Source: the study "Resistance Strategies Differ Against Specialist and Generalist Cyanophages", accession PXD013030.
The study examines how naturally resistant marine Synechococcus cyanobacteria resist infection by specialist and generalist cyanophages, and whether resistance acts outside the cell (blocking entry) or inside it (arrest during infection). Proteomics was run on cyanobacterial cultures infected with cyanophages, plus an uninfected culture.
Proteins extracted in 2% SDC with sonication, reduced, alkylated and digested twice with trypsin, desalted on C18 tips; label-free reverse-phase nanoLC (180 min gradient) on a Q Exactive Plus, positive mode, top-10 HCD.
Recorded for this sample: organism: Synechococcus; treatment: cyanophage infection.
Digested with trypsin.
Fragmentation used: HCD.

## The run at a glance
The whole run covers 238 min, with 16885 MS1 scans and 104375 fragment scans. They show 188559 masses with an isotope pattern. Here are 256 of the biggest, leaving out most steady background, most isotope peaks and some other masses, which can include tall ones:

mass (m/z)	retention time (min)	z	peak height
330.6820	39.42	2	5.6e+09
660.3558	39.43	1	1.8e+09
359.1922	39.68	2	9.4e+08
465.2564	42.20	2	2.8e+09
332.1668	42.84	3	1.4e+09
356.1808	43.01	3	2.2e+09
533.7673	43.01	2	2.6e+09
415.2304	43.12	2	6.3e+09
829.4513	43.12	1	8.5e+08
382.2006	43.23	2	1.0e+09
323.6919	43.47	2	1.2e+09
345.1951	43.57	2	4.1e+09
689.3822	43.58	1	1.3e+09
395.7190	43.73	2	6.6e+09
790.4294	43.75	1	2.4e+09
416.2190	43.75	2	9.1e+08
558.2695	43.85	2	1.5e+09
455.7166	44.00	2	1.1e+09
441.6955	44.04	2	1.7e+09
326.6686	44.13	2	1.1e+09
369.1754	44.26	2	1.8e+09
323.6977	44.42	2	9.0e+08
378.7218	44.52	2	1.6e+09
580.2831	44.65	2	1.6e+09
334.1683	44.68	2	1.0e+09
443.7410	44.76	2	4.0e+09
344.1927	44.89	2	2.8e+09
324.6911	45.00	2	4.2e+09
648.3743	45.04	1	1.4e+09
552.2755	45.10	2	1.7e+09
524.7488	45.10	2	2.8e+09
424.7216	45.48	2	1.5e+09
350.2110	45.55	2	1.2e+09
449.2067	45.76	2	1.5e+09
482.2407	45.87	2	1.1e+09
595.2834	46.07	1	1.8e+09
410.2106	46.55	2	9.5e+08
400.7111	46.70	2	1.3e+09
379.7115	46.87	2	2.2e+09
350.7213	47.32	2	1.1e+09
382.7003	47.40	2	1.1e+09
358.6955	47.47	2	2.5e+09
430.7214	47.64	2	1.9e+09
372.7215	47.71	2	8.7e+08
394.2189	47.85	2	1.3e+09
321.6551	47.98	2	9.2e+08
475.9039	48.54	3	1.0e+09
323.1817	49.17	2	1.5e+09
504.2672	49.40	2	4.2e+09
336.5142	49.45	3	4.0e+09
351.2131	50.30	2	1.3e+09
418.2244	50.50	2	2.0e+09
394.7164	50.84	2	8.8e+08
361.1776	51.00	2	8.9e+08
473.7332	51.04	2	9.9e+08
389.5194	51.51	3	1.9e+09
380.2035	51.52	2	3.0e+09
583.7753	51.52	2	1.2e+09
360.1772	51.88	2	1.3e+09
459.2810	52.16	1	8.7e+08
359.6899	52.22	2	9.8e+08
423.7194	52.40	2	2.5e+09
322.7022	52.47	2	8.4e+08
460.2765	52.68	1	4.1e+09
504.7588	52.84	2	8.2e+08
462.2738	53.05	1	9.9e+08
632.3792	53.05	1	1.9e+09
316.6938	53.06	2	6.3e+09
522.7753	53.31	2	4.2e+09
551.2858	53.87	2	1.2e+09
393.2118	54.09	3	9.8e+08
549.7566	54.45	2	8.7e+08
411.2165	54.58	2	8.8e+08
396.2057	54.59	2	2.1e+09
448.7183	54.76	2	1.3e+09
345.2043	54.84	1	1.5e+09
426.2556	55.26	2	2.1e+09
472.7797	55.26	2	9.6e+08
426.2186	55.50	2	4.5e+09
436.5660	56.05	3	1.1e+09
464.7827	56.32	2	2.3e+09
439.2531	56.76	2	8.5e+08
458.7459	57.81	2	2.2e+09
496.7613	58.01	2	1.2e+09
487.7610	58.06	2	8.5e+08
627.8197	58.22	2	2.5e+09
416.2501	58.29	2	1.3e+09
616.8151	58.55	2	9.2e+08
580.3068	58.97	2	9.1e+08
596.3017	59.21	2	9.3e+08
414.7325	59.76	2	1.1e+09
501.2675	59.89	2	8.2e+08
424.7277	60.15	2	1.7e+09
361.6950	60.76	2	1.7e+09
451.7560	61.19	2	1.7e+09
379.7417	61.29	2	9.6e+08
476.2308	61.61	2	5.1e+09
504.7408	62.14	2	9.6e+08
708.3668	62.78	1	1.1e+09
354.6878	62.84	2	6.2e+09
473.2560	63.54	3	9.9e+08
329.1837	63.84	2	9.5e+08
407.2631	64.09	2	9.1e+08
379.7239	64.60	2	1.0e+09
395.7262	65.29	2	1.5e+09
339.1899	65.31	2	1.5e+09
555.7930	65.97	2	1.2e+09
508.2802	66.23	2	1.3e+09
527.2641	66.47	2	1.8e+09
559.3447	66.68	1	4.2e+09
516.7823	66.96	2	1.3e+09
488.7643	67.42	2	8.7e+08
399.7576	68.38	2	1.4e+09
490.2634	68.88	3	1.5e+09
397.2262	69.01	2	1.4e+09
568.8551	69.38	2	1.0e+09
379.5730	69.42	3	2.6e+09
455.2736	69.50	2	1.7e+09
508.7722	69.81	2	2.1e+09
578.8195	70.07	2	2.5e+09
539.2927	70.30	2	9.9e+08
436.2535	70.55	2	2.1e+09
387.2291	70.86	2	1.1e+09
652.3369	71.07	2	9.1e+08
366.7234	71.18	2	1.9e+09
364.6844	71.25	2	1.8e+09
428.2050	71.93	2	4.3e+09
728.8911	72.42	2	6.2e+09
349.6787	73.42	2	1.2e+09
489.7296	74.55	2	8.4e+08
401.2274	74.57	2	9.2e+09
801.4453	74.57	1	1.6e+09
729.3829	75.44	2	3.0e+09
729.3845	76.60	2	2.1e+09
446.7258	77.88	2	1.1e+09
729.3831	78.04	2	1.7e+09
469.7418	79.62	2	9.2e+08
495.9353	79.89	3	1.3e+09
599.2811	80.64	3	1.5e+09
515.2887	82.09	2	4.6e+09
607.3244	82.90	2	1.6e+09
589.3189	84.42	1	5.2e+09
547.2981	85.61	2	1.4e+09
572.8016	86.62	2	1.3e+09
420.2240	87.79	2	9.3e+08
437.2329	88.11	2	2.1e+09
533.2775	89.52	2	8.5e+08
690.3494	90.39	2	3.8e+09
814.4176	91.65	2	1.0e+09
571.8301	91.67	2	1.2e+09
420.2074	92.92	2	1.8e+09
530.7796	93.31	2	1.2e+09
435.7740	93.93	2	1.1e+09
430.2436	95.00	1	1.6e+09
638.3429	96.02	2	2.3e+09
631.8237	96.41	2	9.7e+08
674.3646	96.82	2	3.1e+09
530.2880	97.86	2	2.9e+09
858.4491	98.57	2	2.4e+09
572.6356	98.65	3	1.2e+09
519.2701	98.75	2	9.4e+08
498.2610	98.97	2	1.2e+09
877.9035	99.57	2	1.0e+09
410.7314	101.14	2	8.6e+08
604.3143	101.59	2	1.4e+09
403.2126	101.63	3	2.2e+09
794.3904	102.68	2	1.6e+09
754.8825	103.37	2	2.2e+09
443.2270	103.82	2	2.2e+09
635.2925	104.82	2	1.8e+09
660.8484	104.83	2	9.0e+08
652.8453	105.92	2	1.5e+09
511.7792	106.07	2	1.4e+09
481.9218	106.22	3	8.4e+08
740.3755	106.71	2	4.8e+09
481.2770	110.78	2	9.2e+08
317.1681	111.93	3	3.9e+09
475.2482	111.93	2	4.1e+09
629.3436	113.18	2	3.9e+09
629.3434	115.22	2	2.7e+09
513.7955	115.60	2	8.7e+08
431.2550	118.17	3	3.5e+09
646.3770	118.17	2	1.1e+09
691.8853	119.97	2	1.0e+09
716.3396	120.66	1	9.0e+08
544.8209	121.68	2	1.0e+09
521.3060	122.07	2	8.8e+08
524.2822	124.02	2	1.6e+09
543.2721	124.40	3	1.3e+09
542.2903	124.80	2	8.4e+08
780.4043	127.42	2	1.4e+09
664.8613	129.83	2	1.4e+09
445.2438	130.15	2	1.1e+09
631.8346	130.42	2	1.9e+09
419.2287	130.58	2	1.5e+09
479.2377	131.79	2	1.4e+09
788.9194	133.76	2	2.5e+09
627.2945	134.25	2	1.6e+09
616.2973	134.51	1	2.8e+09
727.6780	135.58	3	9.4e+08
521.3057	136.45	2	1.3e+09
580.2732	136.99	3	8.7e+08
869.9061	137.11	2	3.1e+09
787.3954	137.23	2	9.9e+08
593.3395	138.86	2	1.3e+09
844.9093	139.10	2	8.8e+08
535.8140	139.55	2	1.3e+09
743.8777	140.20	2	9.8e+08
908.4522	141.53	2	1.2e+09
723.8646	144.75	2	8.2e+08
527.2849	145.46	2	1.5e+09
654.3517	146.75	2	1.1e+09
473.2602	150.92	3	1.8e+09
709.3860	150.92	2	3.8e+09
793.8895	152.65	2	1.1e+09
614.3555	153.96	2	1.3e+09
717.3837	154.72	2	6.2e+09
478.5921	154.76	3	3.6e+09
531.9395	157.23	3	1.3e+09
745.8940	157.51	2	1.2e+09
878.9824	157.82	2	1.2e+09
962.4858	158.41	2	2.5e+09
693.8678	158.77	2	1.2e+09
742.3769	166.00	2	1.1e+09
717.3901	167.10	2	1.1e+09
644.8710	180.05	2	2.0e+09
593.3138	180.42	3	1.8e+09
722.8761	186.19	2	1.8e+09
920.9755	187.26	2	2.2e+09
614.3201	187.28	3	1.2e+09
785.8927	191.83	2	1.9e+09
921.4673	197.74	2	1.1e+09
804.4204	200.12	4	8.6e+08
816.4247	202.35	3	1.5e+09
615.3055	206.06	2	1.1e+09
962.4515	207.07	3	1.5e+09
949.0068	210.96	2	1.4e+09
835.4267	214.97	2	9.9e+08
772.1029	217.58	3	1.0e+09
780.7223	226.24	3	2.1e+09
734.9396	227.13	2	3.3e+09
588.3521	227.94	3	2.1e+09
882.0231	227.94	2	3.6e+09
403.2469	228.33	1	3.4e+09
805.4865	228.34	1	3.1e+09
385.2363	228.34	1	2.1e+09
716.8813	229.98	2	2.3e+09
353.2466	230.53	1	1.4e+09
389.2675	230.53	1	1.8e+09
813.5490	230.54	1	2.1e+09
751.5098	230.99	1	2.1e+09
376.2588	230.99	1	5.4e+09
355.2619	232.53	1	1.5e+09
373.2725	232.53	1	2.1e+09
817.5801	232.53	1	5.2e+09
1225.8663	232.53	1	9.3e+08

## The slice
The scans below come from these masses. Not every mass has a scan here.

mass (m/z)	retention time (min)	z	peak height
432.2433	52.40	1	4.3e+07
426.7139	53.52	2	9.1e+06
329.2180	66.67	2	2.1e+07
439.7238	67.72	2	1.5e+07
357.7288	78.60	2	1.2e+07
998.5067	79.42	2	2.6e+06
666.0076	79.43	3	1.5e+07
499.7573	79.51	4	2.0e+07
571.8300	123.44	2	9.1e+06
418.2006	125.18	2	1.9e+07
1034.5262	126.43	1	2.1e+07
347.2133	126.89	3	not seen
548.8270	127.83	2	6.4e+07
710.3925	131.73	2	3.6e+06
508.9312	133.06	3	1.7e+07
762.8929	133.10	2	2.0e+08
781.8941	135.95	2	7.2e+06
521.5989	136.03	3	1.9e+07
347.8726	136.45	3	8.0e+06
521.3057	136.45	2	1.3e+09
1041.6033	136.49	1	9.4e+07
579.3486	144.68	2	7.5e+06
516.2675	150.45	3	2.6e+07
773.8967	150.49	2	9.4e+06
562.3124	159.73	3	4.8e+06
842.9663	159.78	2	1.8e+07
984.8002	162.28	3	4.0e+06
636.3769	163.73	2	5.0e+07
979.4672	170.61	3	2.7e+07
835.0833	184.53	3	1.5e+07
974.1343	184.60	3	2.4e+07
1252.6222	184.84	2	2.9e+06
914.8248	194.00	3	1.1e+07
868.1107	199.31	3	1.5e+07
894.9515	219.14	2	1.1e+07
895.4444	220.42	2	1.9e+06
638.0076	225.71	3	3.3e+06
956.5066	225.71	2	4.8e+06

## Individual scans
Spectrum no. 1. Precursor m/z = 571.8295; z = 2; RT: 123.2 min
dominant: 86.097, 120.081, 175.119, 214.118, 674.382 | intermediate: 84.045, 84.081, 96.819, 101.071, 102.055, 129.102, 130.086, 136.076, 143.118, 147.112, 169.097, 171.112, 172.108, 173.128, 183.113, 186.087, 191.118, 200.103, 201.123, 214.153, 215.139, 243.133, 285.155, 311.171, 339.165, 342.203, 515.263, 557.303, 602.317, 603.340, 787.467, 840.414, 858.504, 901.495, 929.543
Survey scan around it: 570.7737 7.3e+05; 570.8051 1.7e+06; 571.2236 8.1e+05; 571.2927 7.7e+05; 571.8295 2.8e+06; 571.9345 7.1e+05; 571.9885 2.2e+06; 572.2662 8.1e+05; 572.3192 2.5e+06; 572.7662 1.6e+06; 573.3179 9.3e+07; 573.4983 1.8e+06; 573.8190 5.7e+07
Likeliest peptide: VNAALALDVTR (confident)
Assignments: 175.12 = y1 | 603.34 = y5 | 674.38 = y6 | 787.47 = y7 | 858.50 = y8 | 929.54 = y9 | 214.12 = b2 | 285.16 = b3 | 339.17 = b4-NH3 | 173.13 = int. VT-CO | 183.11 = int. VT-H2O | 186.09 = int. NA | 201.12 = int. VT | 86.10 = imm(L/I)

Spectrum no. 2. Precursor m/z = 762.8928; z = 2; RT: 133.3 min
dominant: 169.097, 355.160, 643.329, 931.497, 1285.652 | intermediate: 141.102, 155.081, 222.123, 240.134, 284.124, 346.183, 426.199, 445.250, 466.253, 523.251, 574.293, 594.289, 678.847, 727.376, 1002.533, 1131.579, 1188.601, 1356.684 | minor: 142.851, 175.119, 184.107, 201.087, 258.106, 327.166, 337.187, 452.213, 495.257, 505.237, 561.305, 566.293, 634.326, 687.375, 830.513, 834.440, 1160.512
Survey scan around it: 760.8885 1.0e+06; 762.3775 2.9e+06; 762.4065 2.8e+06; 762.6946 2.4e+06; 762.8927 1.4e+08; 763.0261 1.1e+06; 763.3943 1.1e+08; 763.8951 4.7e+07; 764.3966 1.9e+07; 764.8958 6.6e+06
Likeliest peptide: APAPGEAPFIEVGNR (confident)
Assignments: 175.12 = y1 | 346.18 = y3 | 445.25 = y4 | 574.29 = y5 | 687.38 = y6 | 834.44 = y7 | 931.50 = y8 | 466.25 = y8^2 | 1002.53 = y9 | 1131.58 = y10 | 566.29 = y10^2 | 1188.60 = y11 | 1285.65 = y12 | 643.33 = y12^2 | 1356.68 = y13 | 678.85 = y13^2 | 727.38 = y14^2 | 169.10 = b2 | 240.13 = b3 | 337.19 = b4 | 523.25 = b6 | 594.29 = b7 | 634.33 = y12-H2O^2 | 222.12 = b3-H2O | 505.24 = b6-H2O | 141.10 = a2 | 495.26 = a6 | 155.08 = int. PG | 201.09 = int. EA | 258.11 = int. GEA | 284.12 = int. PGE | 355.16 = int. APGE | 452.21 = int. PAPGE

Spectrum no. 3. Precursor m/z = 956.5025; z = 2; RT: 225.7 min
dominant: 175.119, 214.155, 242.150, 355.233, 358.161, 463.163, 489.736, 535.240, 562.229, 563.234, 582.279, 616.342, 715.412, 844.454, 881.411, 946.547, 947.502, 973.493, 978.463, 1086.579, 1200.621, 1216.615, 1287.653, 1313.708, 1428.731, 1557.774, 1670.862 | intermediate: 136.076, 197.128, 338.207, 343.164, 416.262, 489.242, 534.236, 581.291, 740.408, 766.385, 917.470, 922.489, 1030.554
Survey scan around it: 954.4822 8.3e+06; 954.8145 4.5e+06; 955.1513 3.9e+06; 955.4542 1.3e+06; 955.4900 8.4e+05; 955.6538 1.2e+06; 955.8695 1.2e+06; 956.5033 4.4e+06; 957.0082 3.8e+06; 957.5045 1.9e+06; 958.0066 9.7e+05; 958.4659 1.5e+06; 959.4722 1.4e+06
Likeliest peptide: QLLEDLNLEEVAEQLR (confident)
Assignments: 175.12 = y1 | 416.26 = y3 | 616.34 = y5 | 715.41 = y6 | 844.45 = y7 | 973.49 = y8 | 1086.58 = y9 | 1200.62 = y10 | 1313.71 = y11 | 1428.73 = y12 | 1557.77 = y13 | 1670.86 = y14 | 242.15 = b2 | 355.23 = b3 | 338.21 = b3-NH3 | 581.29 = b5-H2O | 582.28 = b5-NH3 | 922.49 = b8-NH3 | 214.16 = a2 | 947.50 = precursor-H2O^2 | 343.16 = int. DLN | 358.16 = int. LED

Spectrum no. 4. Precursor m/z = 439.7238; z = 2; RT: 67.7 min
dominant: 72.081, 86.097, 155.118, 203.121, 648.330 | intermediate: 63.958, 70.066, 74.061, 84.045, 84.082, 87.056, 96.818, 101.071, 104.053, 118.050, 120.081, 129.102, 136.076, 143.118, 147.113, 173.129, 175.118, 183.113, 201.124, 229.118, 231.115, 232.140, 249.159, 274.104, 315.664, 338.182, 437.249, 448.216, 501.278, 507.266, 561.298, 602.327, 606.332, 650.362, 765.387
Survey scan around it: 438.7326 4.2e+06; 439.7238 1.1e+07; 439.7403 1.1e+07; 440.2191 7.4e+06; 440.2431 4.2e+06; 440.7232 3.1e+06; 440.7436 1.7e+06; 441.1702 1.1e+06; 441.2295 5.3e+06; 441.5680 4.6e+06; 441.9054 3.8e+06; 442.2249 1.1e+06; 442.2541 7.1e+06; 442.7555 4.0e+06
Likeliest peptide: VMSLTDGR (confident)
Assignments: 175.12 = y1 | 232.14 = y2 | 448.22 = y4 | 561.30 = y5 | 648.33 = y6 | 231.12 = b2 | 315.66 = y6-H2O^2 | 203.12 = a2 | 173.13 = int. SL-CO | 183.11 = int. SL-H2O | 201.12 = int. SL | 274.10 = int. TDG | 72.08 = imm(V) | 74.06 = imm(T) | 86.10 = imm(L/I) | 104.05 = imm(M)

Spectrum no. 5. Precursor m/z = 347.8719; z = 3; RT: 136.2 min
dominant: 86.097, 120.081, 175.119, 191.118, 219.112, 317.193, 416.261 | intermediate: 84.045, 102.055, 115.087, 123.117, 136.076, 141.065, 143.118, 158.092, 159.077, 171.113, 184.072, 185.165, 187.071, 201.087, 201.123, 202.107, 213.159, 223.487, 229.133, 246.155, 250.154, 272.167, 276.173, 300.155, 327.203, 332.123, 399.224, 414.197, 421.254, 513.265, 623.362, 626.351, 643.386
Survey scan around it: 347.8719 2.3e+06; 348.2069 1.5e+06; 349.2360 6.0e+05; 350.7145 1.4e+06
Likeliest peptide: ADLVNLVAAR (confident)
Assignments: 175.12 = y1 | 246.16 = y2 | 317.19 = y3 | 416.26 = y4 | 643.39 = y6 | 187.07 = b2 | 300.16 = b3 | 399.22 = b4 | 513.27 = b5 | 626.35 = b6 | 158.09 = y1-NH3 | 159.08 = a2 | 143.12 = int. VA-CO | 171.11 = int. VA | 185.17 = int. LV-CO | 213.16 = int. LV | 327.20 = int. LVN | 86.10 = imm(L/I)

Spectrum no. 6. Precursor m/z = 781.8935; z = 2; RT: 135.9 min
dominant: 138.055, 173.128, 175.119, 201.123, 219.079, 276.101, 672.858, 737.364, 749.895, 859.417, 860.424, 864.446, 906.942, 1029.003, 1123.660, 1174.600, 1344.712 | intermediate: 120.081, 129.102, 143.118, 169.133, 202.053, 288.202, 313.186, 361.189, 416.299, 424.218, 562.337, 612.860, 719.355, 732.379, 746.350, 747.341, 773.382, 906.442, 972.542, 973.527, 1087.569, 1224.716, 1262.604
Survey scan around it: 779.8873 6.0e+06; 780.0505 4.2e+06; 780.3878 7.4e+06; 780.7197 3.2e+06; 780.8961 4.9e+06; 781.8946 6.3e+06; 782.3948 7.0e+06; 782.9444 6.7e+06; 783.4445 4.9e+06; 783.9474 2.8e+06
Likeliest peptide: AM[Oxidation]GLSDNDVLDKLR (confident)
Assignments: 175.12 = y1 | 288.20 = y2 | 416.30 = y3 | 972.54 = y8 | 1087.57 = y9 | 1174.60 = y10 | 1344.71 = y12 | 672.86 = y12^2 | 219.08 = b2 | 276.10 = b3 | 737.36 = y13-H2O^2 | 749.90 = precursor-CH4SO^2 | 773.38 = precursor-NH3^2

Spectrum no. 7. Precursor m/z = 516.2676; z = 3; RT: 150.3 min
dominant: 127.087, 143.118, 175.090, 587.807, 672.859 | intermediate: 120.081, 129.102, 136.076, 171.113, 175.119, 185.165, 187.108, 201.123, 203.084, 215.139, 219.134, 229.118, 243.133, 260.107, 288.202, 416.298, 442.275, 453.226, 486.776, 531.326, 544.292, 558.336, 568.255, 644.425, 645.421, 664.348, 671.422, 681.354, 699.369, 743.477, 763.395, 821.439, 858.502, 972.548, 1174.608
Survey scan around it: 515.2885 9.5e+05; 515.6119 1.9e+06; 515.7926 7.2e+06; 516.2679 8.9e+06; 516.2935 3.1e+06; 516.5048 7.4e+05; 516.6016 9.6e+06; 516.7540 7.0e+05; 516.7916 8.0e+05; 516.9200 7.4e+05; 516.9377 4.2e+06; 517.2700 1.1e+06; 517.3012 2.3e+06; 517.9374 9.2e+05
Relative to scan 6, this peptide measures about 15.99 Da lighter. Shared peaks include scan 6's y1, y2, y3, y8, y10 and y12^2. Moved by the same mass: scan 6's b2 to 203.08, b3 to 260.11.
Likeliest peptide: AMGLSDNDVLDKLR (confident)
Assignments: 175.12 = y1 | 288.20 = y2 | 416.30 = y3 | 531.33 = y4 | 743.48 = y6 | 858.50 = y7 | 972.55 = y8 | 486.78 = y8^2 | 544.29 = y9^2 | 1174.61 = y10 | 587.81 = y10^2 | 672.86 = y12^2 | 203.08 = b2 | 260.11 = b3 | 664.35 = y12-NH3^2 | 175.09 = a2 | 143.12 = int. GL-CO | 171.11 = int. GL | 201.12 = int. LS | 229.12 = int. LD

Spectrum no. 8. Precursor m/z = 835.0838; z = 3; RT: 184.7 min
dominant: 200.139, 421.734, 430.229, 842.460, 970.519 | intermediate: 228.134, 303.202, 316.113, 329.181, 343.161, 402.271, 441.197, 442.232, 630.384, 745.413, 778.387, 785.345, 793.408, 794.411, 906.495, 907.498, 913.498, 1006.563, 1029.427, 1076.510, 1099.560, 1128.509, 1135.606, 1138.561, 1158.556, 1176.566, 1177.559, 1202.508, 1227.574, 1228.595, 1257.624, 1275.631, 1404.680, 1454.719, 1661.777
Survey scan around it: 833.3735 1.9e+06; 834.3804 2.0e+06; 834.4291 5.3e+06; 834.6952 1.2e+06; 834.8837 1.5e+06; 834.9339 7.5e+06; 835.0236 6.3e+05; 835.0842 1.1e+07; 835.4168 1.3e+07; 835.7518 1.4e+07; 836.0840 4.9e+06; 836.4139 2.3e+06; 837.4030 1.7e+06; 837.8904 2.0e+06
Likeliest peptide: NLTYFAHLDTVEEGAPDLDVGVK (confident)
Assignments: 303.20 = y3 | 402.27 = y4 | 630.38 = y6 | 745.41 = y7 | 842.46 = y8 | 421.73 = y8^2 | 913.50 = y9 | 970.52 = y10 | 1099.56 = y11 | 1228.60 = y12 | 1138.56 = y21^2 | 228.13 = b2 | 329.18 = b3 | 1176.57 = b10 | 1275.63 = b11 | 1404.68 = b12 | 1661.78 = b15 | 1158.56 = b10-H2O | 1257.62 = b11-H2O | 200.14 = a2 | 316.11 = int. EEG | 441.20 = int. PDLD

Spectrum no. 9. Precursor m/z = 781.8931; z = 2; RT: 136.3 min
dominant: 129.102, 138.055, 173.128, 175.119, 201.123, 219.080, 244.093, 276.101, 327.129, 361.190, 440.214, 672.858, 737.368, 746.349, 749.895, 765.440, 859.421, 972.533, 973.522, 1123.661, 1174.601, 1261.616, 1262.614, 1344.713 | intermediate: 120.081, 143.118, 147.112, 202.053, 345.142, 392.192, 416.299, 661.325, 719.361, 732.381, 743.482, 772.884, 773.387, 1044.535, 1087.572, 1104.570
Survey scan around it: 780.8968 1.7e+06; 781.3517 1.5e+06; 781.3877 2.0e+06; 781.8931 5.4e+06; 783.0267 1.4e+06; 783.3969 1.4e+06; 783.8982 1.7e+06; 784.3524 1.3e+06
The same precursor as scan 6 and at about the same time. Shared peaks include scan 6's b2, b3, y1, y3, y9, y10, y12 and y12^2.
Likeliest peptide: AM[Oxidation]GLSDNDVLDKLR (confident)
Assignments: 175.12 = y1 | 416.30 = y3 | 743.48 = y6 | 1087.57 = y9 | 1174.60 = y10 | 1344.71 = y12 | 672.86 = y12^2 | 219.08 = b2 | 276.10 = b3 | 737.37 = y13-H2O^2 | 749.90 = precursor-CH4SO^2 | 772.88 = precursor-H2O^2 | 773.39 = precursor-NH3^2

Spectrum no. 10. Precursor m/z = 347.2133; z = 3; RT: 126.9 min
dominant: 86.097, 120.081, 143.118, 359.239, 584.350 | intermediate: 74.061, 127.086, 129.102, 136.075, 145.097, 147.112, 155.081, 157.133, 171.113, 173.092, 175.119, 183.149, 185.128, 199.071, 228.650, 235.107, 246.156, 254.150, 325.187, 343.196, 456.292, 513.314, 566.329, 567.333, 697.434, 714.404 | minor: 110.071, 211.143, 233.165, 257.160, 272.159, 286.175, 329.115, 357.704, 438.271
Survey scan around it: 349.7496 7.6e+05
Likeliest peptide: GLTAIAGPLAR (confident)
Assignments: 175.12 = y1 | 246.16 = y2 | 359.24 = y3 | 456.29 = y4 | 228.65 = y4^2 | 513.31 = y5 | 257.16 = y5^2 | 697.43 = y7 | 171.11 = b2 | 272.16 = b3 | 343.20 = b4 | 254.15 = b3-H2O | 325.19 = b4-H2O | 438.27 = b5-H2O | 566.33 = b7-H2O | 143.12 = a2 | 127.09 = int. GP-CO | 145.10 = int. TA-CO | 155.08 = int. GP | 157.13 = int. AI-CO | 173.09 = int. TA | 183.15 = int. PL-CO | 185.13 = int. AI | 211.14 = int. PL | 286.18 = int. LTA | 74.06 = imm(T) | 86.10 = imm(L/I)

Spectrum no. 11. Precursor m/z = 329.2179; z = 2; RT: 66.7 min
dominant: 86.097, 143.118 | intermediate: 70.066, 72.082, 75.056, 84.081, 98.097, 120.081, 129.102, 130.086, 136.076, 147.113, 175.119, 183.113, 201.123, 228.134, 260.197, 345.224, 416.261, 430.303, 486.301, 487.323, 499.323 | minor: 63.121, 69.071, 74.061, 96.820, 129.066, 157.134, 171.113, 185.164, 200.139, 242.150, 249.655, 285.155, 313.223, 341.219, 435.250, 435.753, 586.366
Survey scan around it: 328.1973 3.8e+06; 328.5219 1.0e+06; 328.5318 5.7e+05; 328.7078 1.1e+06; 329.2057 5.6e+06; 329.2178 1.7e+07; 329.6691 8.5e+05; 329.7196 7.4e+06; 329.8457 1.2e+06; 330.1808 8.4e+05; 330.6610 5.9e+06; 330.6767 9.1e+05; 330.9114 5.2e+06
Likeliest peptide: AGVLGLK (confident)
Assignments: 147.11 = y1 | 260.20 = y2 | 430.30 = y4 | 129.07 = b2 | 228.13 = b3 | 341.22 = b4 | 129.10 = y1-H2O | 130.09 = y1-NH3 | 200.14 = a3 | 313.22 = a4 | 72.08 = imm(V) | 84.08 = imm(K-NH3) | 86.10 = imm(L/I)

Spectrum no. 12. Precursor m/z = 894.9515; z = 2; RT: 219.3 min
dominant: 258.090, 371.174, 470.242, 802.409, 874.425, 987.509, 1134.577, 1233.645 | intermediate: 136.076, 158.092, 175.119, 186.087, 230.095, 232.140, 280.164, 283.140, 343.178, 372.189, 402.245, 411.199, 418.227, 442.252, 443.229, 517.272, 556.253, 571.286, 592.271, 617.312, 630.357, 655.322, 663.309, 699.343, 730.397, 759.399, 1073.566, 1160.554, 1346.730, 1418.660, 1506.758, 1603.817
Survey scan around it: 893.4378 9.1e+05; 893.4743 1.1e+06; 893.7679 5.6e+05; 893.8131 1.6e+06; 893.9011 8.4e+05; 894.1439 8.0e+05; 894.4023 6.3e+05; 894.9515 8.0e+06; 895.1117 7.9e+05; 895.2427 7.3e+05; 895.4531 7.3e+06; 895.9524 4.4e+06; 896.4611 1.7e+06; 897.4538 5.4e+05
Likeliest peptide: NAPC[Carbamidomethyl]IVFIDEIDAVGR (confident)
Assignments: 175.12 = y1 | 232.14 = y2 | 402.25 = y4 | 517.27 = y5 | 630.36 = y6 | 759.40 = y7 | 874.43 = y8 | 987.51 = y9 | 1134.58 = y10 | 1233.65 = y11 | 1346.73 = y12 | 1506.76 = y13 | 1603.82 = y14 | 802.41 = y14^2 | 186.09 = b2 | 283.14 = b3 | 556.25 = b5 | 655.32 = b6 | 158.09 = a2 | 230.10 = int. PC[Carbamidomethyl]-CO | 258.09 = int. PC[Carbamidomethyl] | 371.17 = int. PC[Carbamidomethyl]I | 470.24 = int. PC[Carbamidomethyl]IV | 617.31 = int. PC[Carbamidomethyl]IVF | 730.40 = int. PC[Carbamidomethyl]IVFI

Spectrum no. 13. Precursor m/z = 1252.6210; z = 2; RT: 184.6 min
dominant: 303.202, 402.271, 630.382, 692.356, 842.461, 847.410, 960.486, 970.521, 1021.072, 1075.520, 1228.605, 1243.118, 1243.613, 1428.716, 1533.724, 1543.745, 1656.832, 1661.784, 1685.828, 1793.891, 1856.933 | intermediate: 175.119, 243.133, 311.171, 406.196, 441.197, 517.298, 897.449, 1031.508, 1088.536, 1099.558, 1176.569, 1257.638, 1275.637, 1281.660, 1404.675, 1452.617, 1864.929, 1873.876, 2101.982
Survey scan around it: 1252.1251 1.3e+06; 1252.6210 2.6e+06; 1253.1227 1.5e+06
Likeliest peptide: NLTYFAHLDTVEEGAPDLDVGVK isolated at M+1 (confident)
Assignments: 303.20 = y3 | 402.27 = y4 | 517.30 = y5 | 630.38 = y6 | 842.46 = y8 | 970.52 = y10 | 1099.56 = y11 | 1228.61 = y12 | 1428.72 = y14 | 1543.75 = y15 | 1656.83 = y16 | 1793.89 = y17 | 897.45 = y17^2 | 1864.93 = y18 | 847.41 = b7 | 960.49 = b8 | 1075.52 = b9 | 1176.57 = b10 | 1275.64 = b11 | 1404.68 = b12 | 1533.72 = b13 | 1661.78 = b15 | 1873.88 = b17 | 2101.98 = b19 | 311.17 = b3-H2O | 1243.12 = precursor-H2O^2 | 1243.61 = precursor-NH3^2 | 441.20 = int. PDLD

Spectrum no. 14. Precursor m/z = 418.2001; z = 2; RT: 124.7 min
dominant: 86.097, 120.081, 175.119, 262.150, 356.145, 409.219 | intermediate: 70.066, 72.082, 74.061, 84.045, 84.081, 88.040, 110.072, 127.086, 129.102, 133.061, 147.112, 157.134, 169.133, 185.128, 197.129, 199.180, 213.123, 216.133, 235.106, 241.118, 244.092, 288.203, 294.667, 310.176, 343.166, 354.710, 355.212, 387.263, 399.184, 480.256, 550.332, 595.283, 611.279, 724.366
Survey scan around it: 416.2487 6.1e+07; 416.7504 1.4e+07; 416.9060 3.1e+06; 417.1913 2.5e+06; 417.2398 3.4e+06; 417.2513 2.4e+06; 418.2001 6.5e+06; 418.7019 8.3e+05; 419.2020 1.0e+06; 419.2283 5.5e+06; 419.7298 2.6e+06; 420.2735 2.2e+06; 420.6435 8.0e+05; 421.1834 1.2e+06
Likeliest peptide: [Gln->pyro-Glu]-QLDSYAR (confident)
Assignments: 175.12 = y1 | 409.22 = y3 | 611.28 = y5 | 724.37 = y6 | 84.05 = a1 | 197.13 = a2 | 86.10 = imm(L/I) | 88.04 = imm(D)

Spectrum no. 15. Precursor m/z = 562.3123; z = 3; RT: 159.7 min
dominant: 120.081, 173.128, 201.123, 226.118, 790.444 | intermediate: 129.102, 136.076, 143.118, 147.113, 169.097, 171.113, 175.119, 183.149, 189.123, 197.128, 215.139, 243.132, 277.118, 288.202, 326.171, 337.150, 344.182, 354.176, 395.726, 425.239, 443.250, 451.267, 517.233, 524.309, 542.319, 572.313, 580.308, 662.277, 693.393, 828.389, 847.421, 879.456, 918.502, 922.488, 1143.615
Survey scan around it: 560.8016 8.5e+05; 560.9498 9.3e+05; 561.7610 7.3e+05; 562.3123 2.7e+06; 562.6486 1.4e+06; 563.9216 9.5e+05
Likeliest peptide: LETVVPQQPLELYR (confident)
Assignments: 175.12 = y1 | 451.27 = y3 | 580.31 = y4 | 693.39 = y5 | 790.44 = y6 | 395.73 = y6^2 | 918.50 = y7 | 1143.62 = y9 | 572.31 = y9^2 | 243.13 = b2 | 344.18 = b3 | 443.25 = b4 | 542.32 = b5 | 326.17 = b3-H2O | 425.24 = b4-H2O | 524.31 = b5-H2O | 215.14 = a2 | 173.13 = int. TV-CO | 197.13 = int. VP | 201.12 = int. TV | 226.12 = int. PQ | 354.18 = int. PQQ | 136.08 = imm(Y)

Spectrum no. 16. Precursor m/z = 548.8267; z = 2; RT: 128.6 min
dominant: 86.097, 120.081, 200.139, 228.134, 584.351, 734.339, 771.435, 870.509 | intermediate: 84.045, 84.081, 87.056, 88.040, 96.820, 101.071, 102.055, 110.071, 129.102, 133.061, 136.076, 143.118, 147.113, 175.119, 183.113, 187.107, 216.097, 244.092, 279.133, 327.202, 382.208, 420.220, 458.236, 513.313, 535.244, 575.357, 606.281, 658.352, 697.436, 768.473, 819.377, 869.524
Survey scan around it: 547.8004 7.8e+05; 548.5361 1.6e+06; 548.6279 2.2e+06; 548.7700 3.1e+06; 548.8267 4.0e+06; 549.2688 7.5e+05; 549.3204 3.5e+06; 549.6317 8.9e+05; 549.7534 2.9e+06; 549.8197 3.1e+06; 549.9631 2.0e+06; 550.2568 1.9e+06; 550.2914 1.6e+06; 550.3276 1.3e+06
Compared with scan 10, the neutral mass is about 57.02 Da heavier. Shared peaks include scan 10's y1, y5 and y7. Shifted by that mass: scan 10's b2 to 228.13.
Likeliest peptide: [Carbamidomethyl]-GLTAIAGPLAR (leaning)
Assignments: 175.12 = y1 | 513.31 = y5 | 697.44 = y7 | 768.47 = y8 | 869.52 = y9 | 228.13 = b2 | 382.21 = b4-H2O | 87.06 = a1 | 200.14 = a2 | 86.10 = imm(L/I)

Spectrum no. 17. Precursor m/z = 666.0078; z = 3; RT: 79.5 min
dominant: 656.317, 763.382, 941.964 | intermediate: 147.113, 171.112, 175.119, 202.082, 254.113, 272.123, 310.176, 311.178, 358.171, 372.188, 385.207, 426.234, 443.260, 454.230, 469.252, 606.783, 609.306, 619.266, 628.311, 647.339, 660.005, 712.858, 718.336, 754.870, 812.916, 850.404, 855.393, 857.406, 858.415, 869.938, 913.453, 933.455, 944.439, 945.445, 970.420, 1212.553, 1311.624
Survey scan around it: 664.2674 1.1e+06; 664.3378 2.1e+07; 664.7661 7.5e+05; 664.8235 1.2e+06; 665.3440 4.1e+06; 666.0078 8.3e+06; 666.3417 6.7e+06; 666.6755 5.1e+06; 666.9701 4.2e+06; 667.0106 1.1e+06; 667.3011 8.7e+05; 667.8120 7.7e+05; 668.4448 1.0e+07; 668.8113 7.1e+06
Likeliest peptide: IGSNVTIVNKDHVEEADR (confident)
Assignments: 175.12 = y1 | 619.27 = y5 | 718.34 = y6 | 855.39 = y7 | 970.42 = y8 | 1212.55 = y10 | 606.78 = y10^2 | 1311.62 = y11 | 656.32 = y11^2 | 712.86 = y12^2 | 763.38 = y13^2 | 812.92 = y14^2 | 869.94 = y15^2 | 913.45 = y16^2 | 609.31 = y16^3 | 941.96 = y17^2 | 628.31 = y17^3 | 171.11 = b2 | 372.19 = b4 | 754.87 = y13-NH3^2 | 933.46 = y17-NH3^2 | 454.23 = b5-NH3 | 660.01 = precursor-H2O^3 | 202.08 = int. SN | 358.17 = int. NKD

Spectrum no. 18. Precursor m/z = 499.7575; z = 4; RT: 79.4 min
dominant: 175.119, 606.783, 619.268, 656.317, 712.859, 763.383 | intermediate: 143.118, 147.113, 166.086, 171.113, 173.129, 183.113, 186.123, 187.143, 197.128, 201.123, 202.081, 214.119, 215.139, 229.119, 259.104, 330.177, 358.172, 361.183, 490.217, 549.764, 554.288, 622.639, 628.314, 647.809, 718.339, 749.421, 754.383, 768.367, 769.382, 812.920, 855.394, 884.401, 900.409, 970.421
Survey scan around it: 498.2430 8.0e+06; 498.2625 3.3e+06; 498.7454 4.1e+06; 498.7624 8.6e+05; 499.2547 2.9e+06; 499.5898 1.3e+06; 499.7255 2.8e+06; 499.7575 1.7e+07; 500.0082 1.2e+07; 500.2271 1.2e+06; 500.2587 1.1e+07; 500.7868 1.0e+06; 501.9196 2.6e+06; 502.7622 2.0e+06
The same neutral mass as scan 17, at another charge and at about the same time. Recurring here: scan 17's y7, y8, y10^2, y11^2, y12^2, y13^2, y14^2 and y17^3.
Likeliest peptide: IGSNVTIVNKDHVEEADR (confident)
Assignments: 175.12 = y1 | 361.18 = y3 | 619.27 = y5 | 718.34 = y6 | 855.39 = y7 | 970.42 = y8 | 549.76 = y9^2 | 606.78 = y10^2 | 656.32 = y11^2 | 712.86 = y12^2 | 763.38 = y13^2 | 812.92 = y14^2 | 628.31 = y17^3 | 171.11 = b2 | 647.81 = y11-NH3^2 | 754.38 = y13-H2O^2 | 554.29 = b6-H2O | 143.12 = a2 | 173.13 = int. VT-CO | 183.11 = int. VT-H2O | 186.12 = int. NV-CO | 187.14 = int. TI-CO | 197.13 = int. TI-H2O | 201.12 = int. VT | 202.08 = int. SN | 214.12 = int. NV | 215.14 = int. TI | 229.12 = int. VE | 259.10 = int. GSN | 358.17 = int. NKD

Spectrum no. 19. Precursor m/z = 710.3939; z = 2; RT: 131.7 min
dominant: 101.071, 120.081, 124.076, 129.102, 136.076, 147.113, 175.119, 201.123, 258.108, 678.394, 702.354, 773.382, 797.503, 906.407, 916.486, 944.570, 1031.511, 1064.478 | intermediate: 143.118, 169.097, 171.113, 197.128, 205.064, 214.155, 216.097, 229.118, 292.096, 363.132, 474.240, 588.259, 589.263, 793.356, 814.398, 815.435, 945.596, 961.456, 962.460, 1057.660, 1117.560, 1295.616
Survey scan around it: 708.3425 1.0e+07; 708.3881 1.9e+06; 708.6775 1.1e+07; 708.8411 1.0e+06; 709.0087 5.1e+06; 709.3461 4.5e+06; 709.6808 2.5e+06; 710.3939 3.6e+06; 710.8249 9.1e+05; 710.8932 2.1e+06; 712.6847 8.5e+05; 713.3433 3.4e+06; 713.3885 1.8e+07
Likeliest peptide: SGM[Oxidation]ALFANLRPVK (fairly confident)
Assignments: 147.11 = y1 | 797.50 = y7 | 944.57 = y8 | 1057.66 = y9 | 292.10 = b3 | 363.13 = b4 | 129.10 = y1-H2O | 678.39 = precursor-CH4SO^2 | 120.08 = imm(F)

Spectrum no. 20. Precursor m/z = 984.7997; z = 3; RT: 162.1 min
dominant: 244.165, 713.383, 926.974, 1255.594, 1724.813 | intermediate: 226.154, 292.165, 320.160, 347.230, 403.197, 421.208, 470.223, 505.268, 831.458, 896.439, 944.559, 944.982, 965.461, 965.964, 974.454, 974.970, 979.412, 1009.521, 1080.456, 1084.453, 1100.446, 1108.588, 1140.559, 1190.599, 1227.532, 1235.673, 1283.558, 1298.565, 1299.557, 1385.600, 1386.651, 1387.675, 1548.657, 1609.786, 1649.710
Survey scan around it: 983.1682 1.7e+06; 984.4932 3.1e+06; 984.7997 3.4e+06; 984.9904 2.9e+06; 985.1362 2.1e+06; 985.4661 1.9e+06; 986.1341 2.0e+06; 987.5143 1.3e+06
Likeliest peptide: no peptide assigned

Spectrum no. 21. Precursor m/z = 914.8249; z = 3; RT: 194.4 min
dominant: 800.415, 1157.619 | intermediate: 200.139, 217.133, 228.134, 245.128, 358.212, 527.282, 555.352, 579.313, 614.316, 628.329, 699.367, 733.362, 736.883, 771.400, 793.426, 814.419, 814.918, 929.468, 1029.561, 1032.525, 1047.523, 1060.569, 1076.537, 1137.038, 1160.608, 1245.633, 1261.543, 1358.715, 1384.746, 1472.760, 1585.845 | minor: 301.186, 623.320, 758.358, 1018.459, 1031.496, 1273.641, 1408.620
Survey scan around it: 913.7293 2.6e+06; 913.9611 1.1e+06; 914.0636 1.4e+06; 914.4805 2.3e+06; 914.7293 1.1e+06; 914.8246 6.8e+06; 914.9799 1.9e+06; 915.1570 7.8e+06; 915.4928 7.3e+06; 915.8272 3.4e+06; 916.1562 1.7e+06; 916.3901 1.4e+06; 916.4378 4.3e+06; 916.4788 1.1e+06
Likeliest peptide: AKIELSSATQSEINLPFITATPEGPK (confident)
Assignments: 301.19 = y3 | 527.28 = y5 | 628.33 = y6 | 699.37 = y7 | 800.42 = y8 | 1060.57 = y10 | 1157.62 = y11 | 579.31 = y11^2 | 1384.75 = y13 | 200.14 = b2 | 555.35 = b5 | 1029.56 = b10 | 1245.63 = b12 | 623.32 = b12^2 | 1358.72 = b13 | 1472.76 = b14 | 736.88 = b14^2 | 1585.85 = b15 | 793.43 = b15^2 | 614.32 = b12-H2O^2 | 217.13 = int. PF-CO | 228.13 = int. IN | 245.13 = int. PF | 358.21 = int. LPF

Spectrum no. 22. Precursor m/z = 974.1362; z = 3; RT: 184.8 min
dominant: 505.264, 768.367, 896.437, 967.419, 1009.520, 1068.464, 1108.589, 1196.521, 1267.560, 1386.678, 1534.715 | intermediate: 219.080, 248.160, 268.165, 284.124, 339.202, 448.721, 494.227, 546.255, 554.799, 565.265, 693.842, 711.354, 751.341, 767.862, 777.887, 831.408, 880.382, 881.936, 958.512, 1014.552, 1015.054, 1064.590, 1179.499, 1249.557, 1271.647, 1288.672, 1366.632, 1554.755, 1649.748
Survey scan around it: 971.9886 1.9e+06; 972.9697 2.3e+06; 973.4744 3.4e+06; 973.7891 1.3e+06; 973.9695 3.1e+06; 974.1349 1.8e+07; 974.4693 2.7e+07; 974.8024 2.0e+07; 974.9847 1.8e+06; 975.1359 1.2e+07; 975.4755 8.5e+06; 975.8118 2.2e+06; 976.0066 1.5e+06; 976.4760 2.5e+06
Likeliest peptide: ALGGHFQGQLVYDPAVAQTSEWADMTK (confident)
Assignments: 248.16 = y2 | 494.23 = y4 | 565.27 = y5 | 751.34 = y6 | 880.38 = y7 | 967.42 = y8 | 1068.46 = y9 | 1196.52 = y10 | 1267.56 = y11 | 1366.63 = y12 | 1534.72 = y14 | 767.86 = y14^2 | 1649.75 = y15 | 711.35 = b7 | 896.44 = b9 | 448.72 = b9^2 | 1009.52 = b10 | 505.26 = b10^2 | 1108.59 = b11 | 554.80 = b11^2 | 1271.65 = b12 | 1386.68 = b13 | 693.84 = b13^2 | 1554.76 = b15 | 777.89 = b15^2 | 1179.50 = y10-NH3 | 1249.56 = y11-H2O | 268.17 = int. PAV | 284.12 = int. DPA | 339.20 = int. PAVA | 768.37 = y14^2 iso1

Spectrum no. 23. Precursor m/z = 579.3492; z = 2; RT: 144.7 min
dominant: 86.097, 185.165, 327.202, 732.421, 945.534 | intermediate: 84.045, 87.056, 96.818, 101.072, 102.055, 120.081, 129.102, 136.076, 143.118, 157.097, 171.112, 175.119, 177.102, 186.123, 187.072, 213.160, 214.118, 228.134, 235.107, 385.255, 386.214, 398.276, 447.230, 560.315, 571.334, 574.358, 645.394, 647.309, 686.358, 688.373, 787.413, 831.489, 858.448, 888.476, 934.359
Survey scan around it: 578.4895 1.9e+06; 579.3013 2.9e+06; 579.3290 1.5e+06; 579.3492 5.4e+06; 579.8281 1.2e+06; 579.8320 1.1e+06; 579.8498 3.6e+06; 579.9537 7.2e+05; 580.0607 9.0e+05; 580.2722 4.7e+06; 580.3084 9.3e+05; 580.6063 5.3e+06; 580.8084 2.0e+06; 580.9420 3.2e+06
Likeliest peptide: VLNVSALNSLK (confident)
Assignments: 574.36 = y5 | 645.39 = y6 | 732.42 = y7 | 831.49 = y8 | 945.53 = y9 | 213.16 = b2 | 327.20 = b3 | 129.10 = y1-H2O | 185.17 = a2 | 186.12 = int. NV-CO | 214.12 = int. NV | 228.13 = int. LN | 86.10 = imm(L/I) | 87.06 = imm(N)

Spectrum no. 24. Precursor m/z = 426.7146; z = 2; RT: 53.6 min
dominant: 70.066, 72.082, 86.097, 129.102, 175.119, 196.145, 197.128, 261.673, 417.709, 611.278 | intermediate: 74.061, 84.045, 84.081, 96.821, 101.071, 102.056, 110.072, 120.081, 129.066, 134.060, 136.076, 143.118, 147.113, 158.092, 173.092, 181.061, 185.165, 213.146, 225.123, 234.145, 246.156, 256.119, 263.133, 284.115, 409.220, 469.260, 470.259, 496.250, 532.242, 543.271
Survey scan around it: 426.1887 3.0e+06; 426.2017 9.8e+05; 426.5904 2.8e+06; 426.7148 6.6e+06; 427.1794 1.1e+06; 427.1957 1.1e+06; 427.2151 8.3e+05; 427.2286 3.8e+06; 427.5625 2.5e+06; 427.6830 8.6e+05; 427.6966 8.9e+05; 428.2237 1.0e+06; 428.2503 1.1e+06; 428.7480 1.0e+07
Against scan 14, the neutral mass is about 17.03 Da heavier. Shared peaks include that scan's y1, y3 and y5.
Likeliest peptide: QLDSYAR (confident)
Assignments: 175.12 = y1 | 246.16 = y2 | 409.22 = y3 | 496.25 = y4 | 611.28 = y5 | 158.09 = y1-NH3 | 225.12 = b2-NH3 | 101.07 = a1 | 417.71 = precursor-H2O^2 | 84.05 = imm(Q-NH3) | 86.10 = imm(L/I) | 136.08 = imm(Y)

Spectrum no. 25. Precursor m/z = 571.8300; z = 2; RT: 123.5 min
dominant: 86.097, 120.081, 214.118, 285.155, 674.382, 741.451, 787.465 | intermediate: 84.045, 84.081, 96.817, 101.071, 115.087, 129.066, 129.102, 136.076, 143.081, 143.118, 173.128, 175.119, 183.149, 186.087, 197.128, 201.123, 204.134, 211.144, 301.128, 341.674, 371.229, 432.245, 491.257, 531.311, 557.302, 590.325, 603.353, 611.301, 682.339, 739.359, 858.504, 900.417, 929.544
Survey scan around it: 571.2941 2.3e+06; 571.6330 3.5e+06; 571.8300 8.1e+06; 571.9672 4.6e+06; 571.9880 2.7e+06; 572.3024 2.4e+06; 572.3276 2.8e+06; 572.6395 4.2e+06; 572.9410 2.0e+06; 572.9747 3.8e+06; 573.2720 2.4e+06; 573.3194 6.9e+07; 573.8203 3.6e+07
The same precursor as scan 1 and at about the same time. Shared peaks include that scan's b2, b3, y1, y6, y7, y8 and y9.
Likeliest peptide: VNAALALDVTR (confident)
Assignments: 175.12 = y1 | 674.38 = y6 | 787.47 = y7 | 858.50 = y8 | 929.54 = y9 | 214.12 = b2 | 285.16 = b3 | 86.10 = imm(L/I)

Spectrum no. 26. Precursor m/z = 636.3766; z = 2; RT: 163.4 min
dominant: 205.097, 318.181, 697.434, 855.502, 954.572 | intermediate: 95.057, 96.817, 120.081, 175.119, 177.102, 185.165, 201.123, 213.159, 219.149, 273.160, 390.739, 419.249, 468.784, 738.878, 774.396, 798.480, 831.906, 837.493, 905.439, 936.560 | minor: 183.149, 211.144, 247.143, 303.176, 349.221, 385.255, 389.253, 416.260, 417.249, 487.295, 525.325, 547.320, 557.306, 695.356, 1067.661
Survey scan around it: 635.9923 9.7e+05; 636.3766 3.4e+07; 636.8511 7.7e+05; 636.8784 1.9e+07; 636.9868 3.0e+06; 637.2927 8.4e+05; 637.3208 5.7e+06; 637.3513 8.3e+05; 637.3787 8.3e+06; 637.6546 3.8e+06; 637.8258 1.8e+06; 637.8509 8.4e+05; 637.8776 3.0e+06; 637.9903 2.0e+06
Likeliest peptide: GFIVGTPLALQR (confident)
Assignments: 175.12 = y1 | 303.18 = y2 | 416.26 = y3 | 487.30 = y4 | 697.43 = y6 | 349.22 = y6^2 | 798.48 = y7 | 855.50 = y8 | 954.57 = y9 | 1067.66 = y10 | 205.10 = b2 | 318.18 = b3 | 417.25 = b4 | 390.74 = y7-H2O^2 | 837.49 = y8-H2O | 419.25 = y8-H2O^2 | 936.56 = y9-H2O | 468.78 = y9-H2O^2 | 525.33 = y10-H2O^2 | 557.31 = b6-H2O | 177.10 = a2 | 389.25 = a4 | 183.15 = int. PL-CO | 185.17 = int. IV-CO | 211.14 = int. PL | 213.16 = int. IV | 120.08 = imm(F)

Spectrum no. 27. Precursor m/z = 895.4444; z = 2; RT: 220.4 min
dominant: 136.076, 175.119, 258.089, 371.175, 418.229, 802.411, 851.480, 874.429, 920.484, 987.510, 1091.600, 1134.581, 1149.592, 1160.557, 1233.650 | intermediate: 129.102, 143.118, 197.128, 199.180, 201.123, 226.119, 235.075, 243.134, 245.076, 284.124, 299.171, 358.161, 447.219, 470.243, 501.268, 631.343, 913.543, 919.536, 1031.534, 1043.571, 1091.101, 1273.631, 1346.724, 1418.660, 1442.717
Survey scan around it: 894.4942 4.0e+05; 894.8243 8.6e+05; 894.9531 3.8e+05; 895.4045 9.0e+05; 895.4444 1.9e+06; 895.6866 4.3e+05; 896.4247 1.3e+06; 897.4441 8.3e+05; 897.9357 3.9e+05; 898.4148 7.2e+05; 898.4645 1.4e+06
Compared with scan 12, this peptide measures about 0.99 Da heavier. Shared peaks include that scan's y1, y8, y9, y10, y11, y12 and y14^2. Moved by the same mass: that scan's b3 to 284.12.
Likeliest peptide: N[Deamidated]APC[Carbamidomethyl]IVFIDEIDAVGR (fairly confident)
Assignments: 175.12 = y1 | 874.43 = y8 | 987.51 = y9 | 1134.58 = y10 | 1233.65 = y11 | 1346.72 = y12 | 802.41 = y14^2 | 284.12 = b3 | 358.16 = int. IDE | 371.18 = int. PC[Carbamidomethyl]I | 470.24 = int. PC[Carbamidomethyl]IV

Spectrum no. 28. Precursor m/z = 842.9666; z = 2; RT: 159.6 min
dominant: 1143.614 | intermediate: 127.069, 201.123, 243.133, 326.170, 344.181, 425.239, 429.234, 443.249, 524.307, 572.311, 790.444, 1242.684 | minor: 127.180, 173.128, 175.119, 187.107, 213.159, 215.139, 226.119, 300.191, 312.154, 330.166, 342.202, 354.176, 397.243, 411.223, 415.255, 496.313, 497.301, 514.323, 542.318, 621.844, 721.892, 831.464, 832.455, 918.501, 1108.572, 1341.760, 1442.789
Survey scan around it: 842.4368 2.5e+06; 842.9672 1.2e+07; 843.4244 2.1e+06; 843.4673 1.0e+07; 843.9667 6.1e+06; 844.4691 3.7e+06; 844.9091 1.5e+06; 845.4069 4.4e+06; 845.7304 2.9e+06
The same neutral mass as scan 15, in a different charge state and at about the same time. The peaks in common include that scan's b3, b4, b5, y1, y6, y7, y9 and y9^2.
Likeliest peptide: LETVVPQQPLELYR (confident)
Assignments: 175.12 = y1 | 790.44 = y6 | 918.50 = y7 | 1143.61 = y9 | 572.31 = y9^2 | 1242.68 = y10 | 621.84 = y10^2 | 1341.76 = y11 | 1442.79 = y12 | 243.13 = b2 | 344.18 = b3 | 443.25 = b4 | 542.32 = b5 | 326.17 = b3-H2O | 425.24 = b4-H2O | 524.31 = b5-H2O | 215.14 = a2 | 415.26 = a4 | 514.32 = a5 | 173.13 = int. TV-CO | 201.12 = int. TV | 226.12 = int. PQ | 300.19 = int. TVV | 312.15 = int. ETV-H2O | 330.17 = int. ETV | 354.18 = int. PQQ | 397.24 = int. TVVP | 429.23 = int. ETVV

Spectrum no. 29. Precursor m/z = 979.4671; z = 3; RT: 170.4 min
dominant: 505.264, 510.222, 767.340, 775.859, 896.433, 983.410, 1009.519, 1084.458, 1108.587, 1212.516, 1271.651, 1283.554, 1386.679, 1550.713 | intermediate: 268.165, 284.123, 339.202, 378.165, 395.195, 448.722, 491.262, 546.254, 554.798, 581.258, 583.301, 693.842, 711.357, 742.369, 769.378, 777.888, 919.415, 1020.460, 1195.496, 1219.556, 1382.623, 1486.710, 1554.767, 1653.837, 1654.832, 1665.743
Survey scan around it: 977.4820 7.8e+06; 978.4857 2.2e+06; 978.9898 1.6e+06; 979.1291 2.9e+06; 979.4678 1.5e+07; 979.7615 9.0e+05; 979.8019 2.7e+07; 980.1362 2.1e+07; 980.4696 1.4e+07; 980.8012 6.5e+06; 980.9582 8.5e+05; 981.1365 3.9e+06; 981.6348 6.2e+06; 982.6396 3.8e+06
Relative to scan 22, the neutral mass is about 15.99 Da heavier. Recurring here: that scan's b10^2, b11, b11^2, b12, b13, b13^2, b15 and b15^2. Shifted by that mass: scan 22's y4 to 510.22, y5 to 581.26, y6 to 767.34, y8 to 983.41, y9 to 1084.46.
Likeliest peptide: ALGGHFQGQLVYDPAVAQTSEWADM[Oxidation]TK (confident)
Assignments: 395.20 = y3 | 510.22 = y4 | 581.26 = y5 | 767.34 = y6 | 983.41 = y8 | 1084.46 = y9 | 1212.52 = y10 | 1283.55 = y11 | 1382.62 = y12 | 1550.71 = y14 | 775.86 = y14^2 | 1665.74 = y15 | 583.30 = b6 | 711.36 = b7 | 896.43 = b9 | 448.72 = b9^2 | 1009.52 = b10 | 505.26 = b10^2 | 1108.59 = b11 | 554.80 = b11^2 | 1271.65 = b12 | 1386.68 = b13 | 693.84 = b13^2 | 742.37 = b14^2 | 1554.77 = b15 | 777.89 = b15^2 | 1653.84 = b16 | 378.17 = y3-NH3 | 919.42 = y8-CH4SO | 1020.46 = y9-CH4SO | 1195.50 = y10-NH3 | 1219.56 = y11-CH4SO | 1486.71 = y14-CH4SO | 769.38 = b15-NH3^2 | 268.17 = int. PAV | 284.12 = int. DPA | 339.20 = int. PAVA | 1654.83 = b16 iso1

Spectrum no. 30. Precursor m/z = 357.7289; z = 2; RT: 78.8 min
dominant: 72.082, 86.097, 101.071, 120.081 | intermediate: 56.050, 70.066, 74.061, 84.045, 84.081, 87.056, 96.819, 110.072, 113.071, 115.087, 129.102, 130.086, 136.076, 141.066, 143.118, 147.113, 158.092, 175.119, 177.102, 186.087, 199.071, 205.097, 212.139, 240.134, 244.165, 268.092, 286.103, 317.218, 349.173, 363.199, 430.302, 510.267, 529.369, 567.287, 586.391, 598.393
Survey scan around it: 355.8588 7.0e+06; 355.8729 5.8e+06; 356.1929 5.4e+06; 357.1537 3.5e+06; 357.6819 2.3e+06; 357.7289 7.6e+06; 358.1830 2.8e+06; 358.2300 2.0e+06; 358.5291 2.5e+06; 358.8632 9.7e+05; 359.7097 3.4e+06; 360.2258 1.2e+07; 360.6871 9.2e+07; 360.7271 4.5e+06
Compared with scan 11, the neutral mass is about 57.02 Da heavier. Recurring here: that scan's y1 and y4. Shifted by that mass: scan 11's b2 to 186.09, y2 to 317.22 (y3 here).
Likeliest peptide: [Carbamidomethyl]-AGVLGLK (fairly confident)
Assignments: 147.11 = y1 | 317.22 = y3 | 430.30 = y4 | 529.37 = y5 | 586.39 = y6 | 186.09 = b2 | 129.10 = y1-H2O | 130.09 = y1-NH3 | 101.07 = a1 | 158.09 = a2 | 72.08 = imm(V) | 84.08 = imm(K-NH3) | 86.10 = imm(L/I)

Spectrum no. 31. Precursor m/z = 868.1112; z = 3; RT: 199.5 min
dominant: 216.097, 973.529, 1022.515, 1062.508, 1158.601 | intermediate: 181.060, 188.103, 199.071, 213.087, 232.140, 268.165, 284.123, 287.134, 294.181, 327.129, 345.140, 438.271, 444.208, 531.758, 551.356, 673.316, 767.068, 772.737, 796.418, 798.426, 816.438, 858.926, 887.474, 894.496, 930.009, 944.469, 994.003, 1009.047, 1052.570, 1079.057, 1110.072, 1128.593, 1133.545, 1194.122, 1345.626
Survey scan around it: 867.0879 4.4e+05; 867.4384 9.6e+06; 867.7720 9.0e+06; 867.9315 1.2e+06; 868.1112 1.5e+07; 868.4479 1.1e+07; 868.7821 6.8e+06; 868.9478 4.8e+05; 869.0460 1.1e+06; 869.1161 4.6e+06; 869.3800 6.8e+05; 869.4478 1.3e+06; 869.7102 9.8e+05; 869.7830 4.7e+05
Likeliest peptide: SQAPDSASAQFYIALRPLPELDGR (fairly confident)
Assignments: 232.14 = y2 | 1052.57 = y9 | 894.50 = y15^2 | 930.01 = y16^2 | 973.53 = y17^2 | 1009.05 = y18^2 | 1110.07 = y20^2 | 1158.60 = y21^2 | 772.74 = y21^3 | 1194.12 = y22^2 | 796.42 = y22^3 | 216.10 = b2 | 287.13 = b3 | 1128.59 = b21^2 | 199.07 = b2-NH3 | 188.10 = a2 | 213.09 = int. PD | 284.12 = int. APD

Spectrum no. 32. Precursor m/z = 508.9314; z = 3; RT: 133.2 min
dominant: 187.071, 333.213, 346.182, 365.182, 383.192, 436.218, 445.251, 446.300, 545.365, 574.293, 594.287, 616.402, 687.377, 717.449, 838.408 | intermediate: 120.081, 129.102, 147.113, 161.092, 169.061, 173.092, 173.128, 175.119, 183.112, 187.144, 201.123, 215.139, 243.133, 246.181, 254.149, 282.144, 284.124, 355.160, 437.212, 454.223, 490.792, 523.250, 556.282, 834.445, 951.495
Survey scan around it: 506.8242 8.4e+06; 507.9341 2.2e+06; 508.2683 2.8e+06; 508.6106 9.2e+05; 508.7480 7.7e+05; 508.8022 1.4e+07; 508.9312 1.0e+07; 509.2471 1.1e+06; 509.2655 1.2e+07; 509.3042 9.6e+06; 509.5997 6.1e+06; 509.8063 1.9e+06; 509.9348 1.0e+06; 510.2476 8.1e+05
Same neutral mass as scan 2, at another charge and at about the same time. The peaks in common include scan 2's b6, b7, y1, y3, y4, y5, y6 and y7.
Likeliest peptide: APAPGEAPFIEVGNR (confident)
Assignments: 175.12 = y1 | 346.18 = y3 | 445.25 = y4 | 574.29 = y5 | 687.38 = y6 | 834.45 = y7 | 523.25 = b6 | 594.29 = b7 | 838.41 = b9 | 951.50 = b10 | 556.28 = y5-H2O | 215.14 = int. IE-CO | 243.13 = int. IE | 284.12 = int. PGE | 355.16 = int. APGE | 120.08 = imm(F)
Looks chimeric with: EGLTAVLSVK/2 at m/z 508.80, with 147.11 = y1 | 187.07 = b2 | 246.18 = y2 | 333.21 = y3 | 545.37 = y5 | 616.40 = y6 | 717.45 = y7

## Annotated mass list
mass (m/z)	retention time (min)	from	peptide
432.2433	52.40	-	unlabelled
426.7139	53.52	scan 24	QLDSYAR
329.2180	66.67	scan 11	AGVLGLK
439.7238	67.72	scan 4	VMSLTDGR
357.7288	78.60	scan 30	[Carbamidomethyl]-AGVLGLK
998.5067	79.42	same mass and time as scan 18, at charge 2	IGSNVTIVNKDHVEEADR
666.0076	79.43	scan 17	IGSNVTIVNKDHVEEADR
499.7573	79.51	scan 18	IGSNVTIVNKDHVEEADR
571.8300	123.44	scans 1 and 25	VNAALALDVTR
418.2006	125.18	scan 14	[Gln->pyro-Glu]-QLDSYAR
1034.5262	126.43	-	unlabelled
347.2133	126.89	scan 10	GLTAIAGPLAR
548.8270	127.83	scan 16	[Carbamidomethyl]-GLTAIAGPLAR (uncertain)
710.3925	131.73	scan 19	SGM[Oxidation]ALFANLRPVK
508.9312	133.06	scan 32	APAPGEAPFIEVGNR
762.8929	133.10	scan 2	APAPGEAPFIEVGNR
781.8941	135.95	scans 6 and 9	AM[Oxidation]GLSDNDVLDKLR
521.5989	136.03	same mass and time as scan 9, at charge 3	AM[Oxidation]GLSDNDVLDKLR
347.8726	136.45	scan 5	ADLVNLVAAR
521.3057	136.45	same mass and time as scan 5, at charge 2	ADLVNLVAAR
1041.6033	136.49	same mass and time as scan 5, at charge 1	ADLVNLVAAR
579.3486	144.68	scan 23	VLNVSALNSLK
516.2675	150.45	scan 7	AMGLSDNDVLDKLR
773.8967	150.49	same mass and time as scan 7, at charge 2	AMGLSDNDVLDKLR
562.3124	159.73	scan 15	LETVVPQQPLELYR
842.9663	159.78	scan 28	LETVVPQQPLELYR
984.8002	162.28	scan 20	unlabelled
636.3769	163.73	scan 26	GFIVGTPLALQR
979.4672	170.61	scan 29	ALGGHFQGQLVYDPAVAQTSEWADM[Oxidation]TK
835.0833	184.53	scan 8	NLTYFAHLDTVEEGAPDLDVGVK
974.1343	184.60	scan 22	ALGGHFQGQLVYDPAVAQTSEWADMTK
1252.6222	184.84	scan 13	NLTYFAHLDTVEEGAPDLDVGVK isolated at M+1
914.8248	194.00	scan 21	AKIELSSATQSEINLPFITATPEGPK
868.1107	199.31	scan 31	SQAPDSASAQFYIALRPLPELDGR
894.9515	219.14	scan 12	NAPC[Carbamidomethyl]IVFIDEIDAVGR
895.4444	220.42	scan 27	N[Deamidated]APC[Carbamidomethyl]IVFIDEIDAVGR
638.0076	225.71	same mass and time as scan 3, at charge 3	QLLEDLNLEEVAEQLR
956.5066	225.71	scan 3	QLLEDLNLEEVAEQLR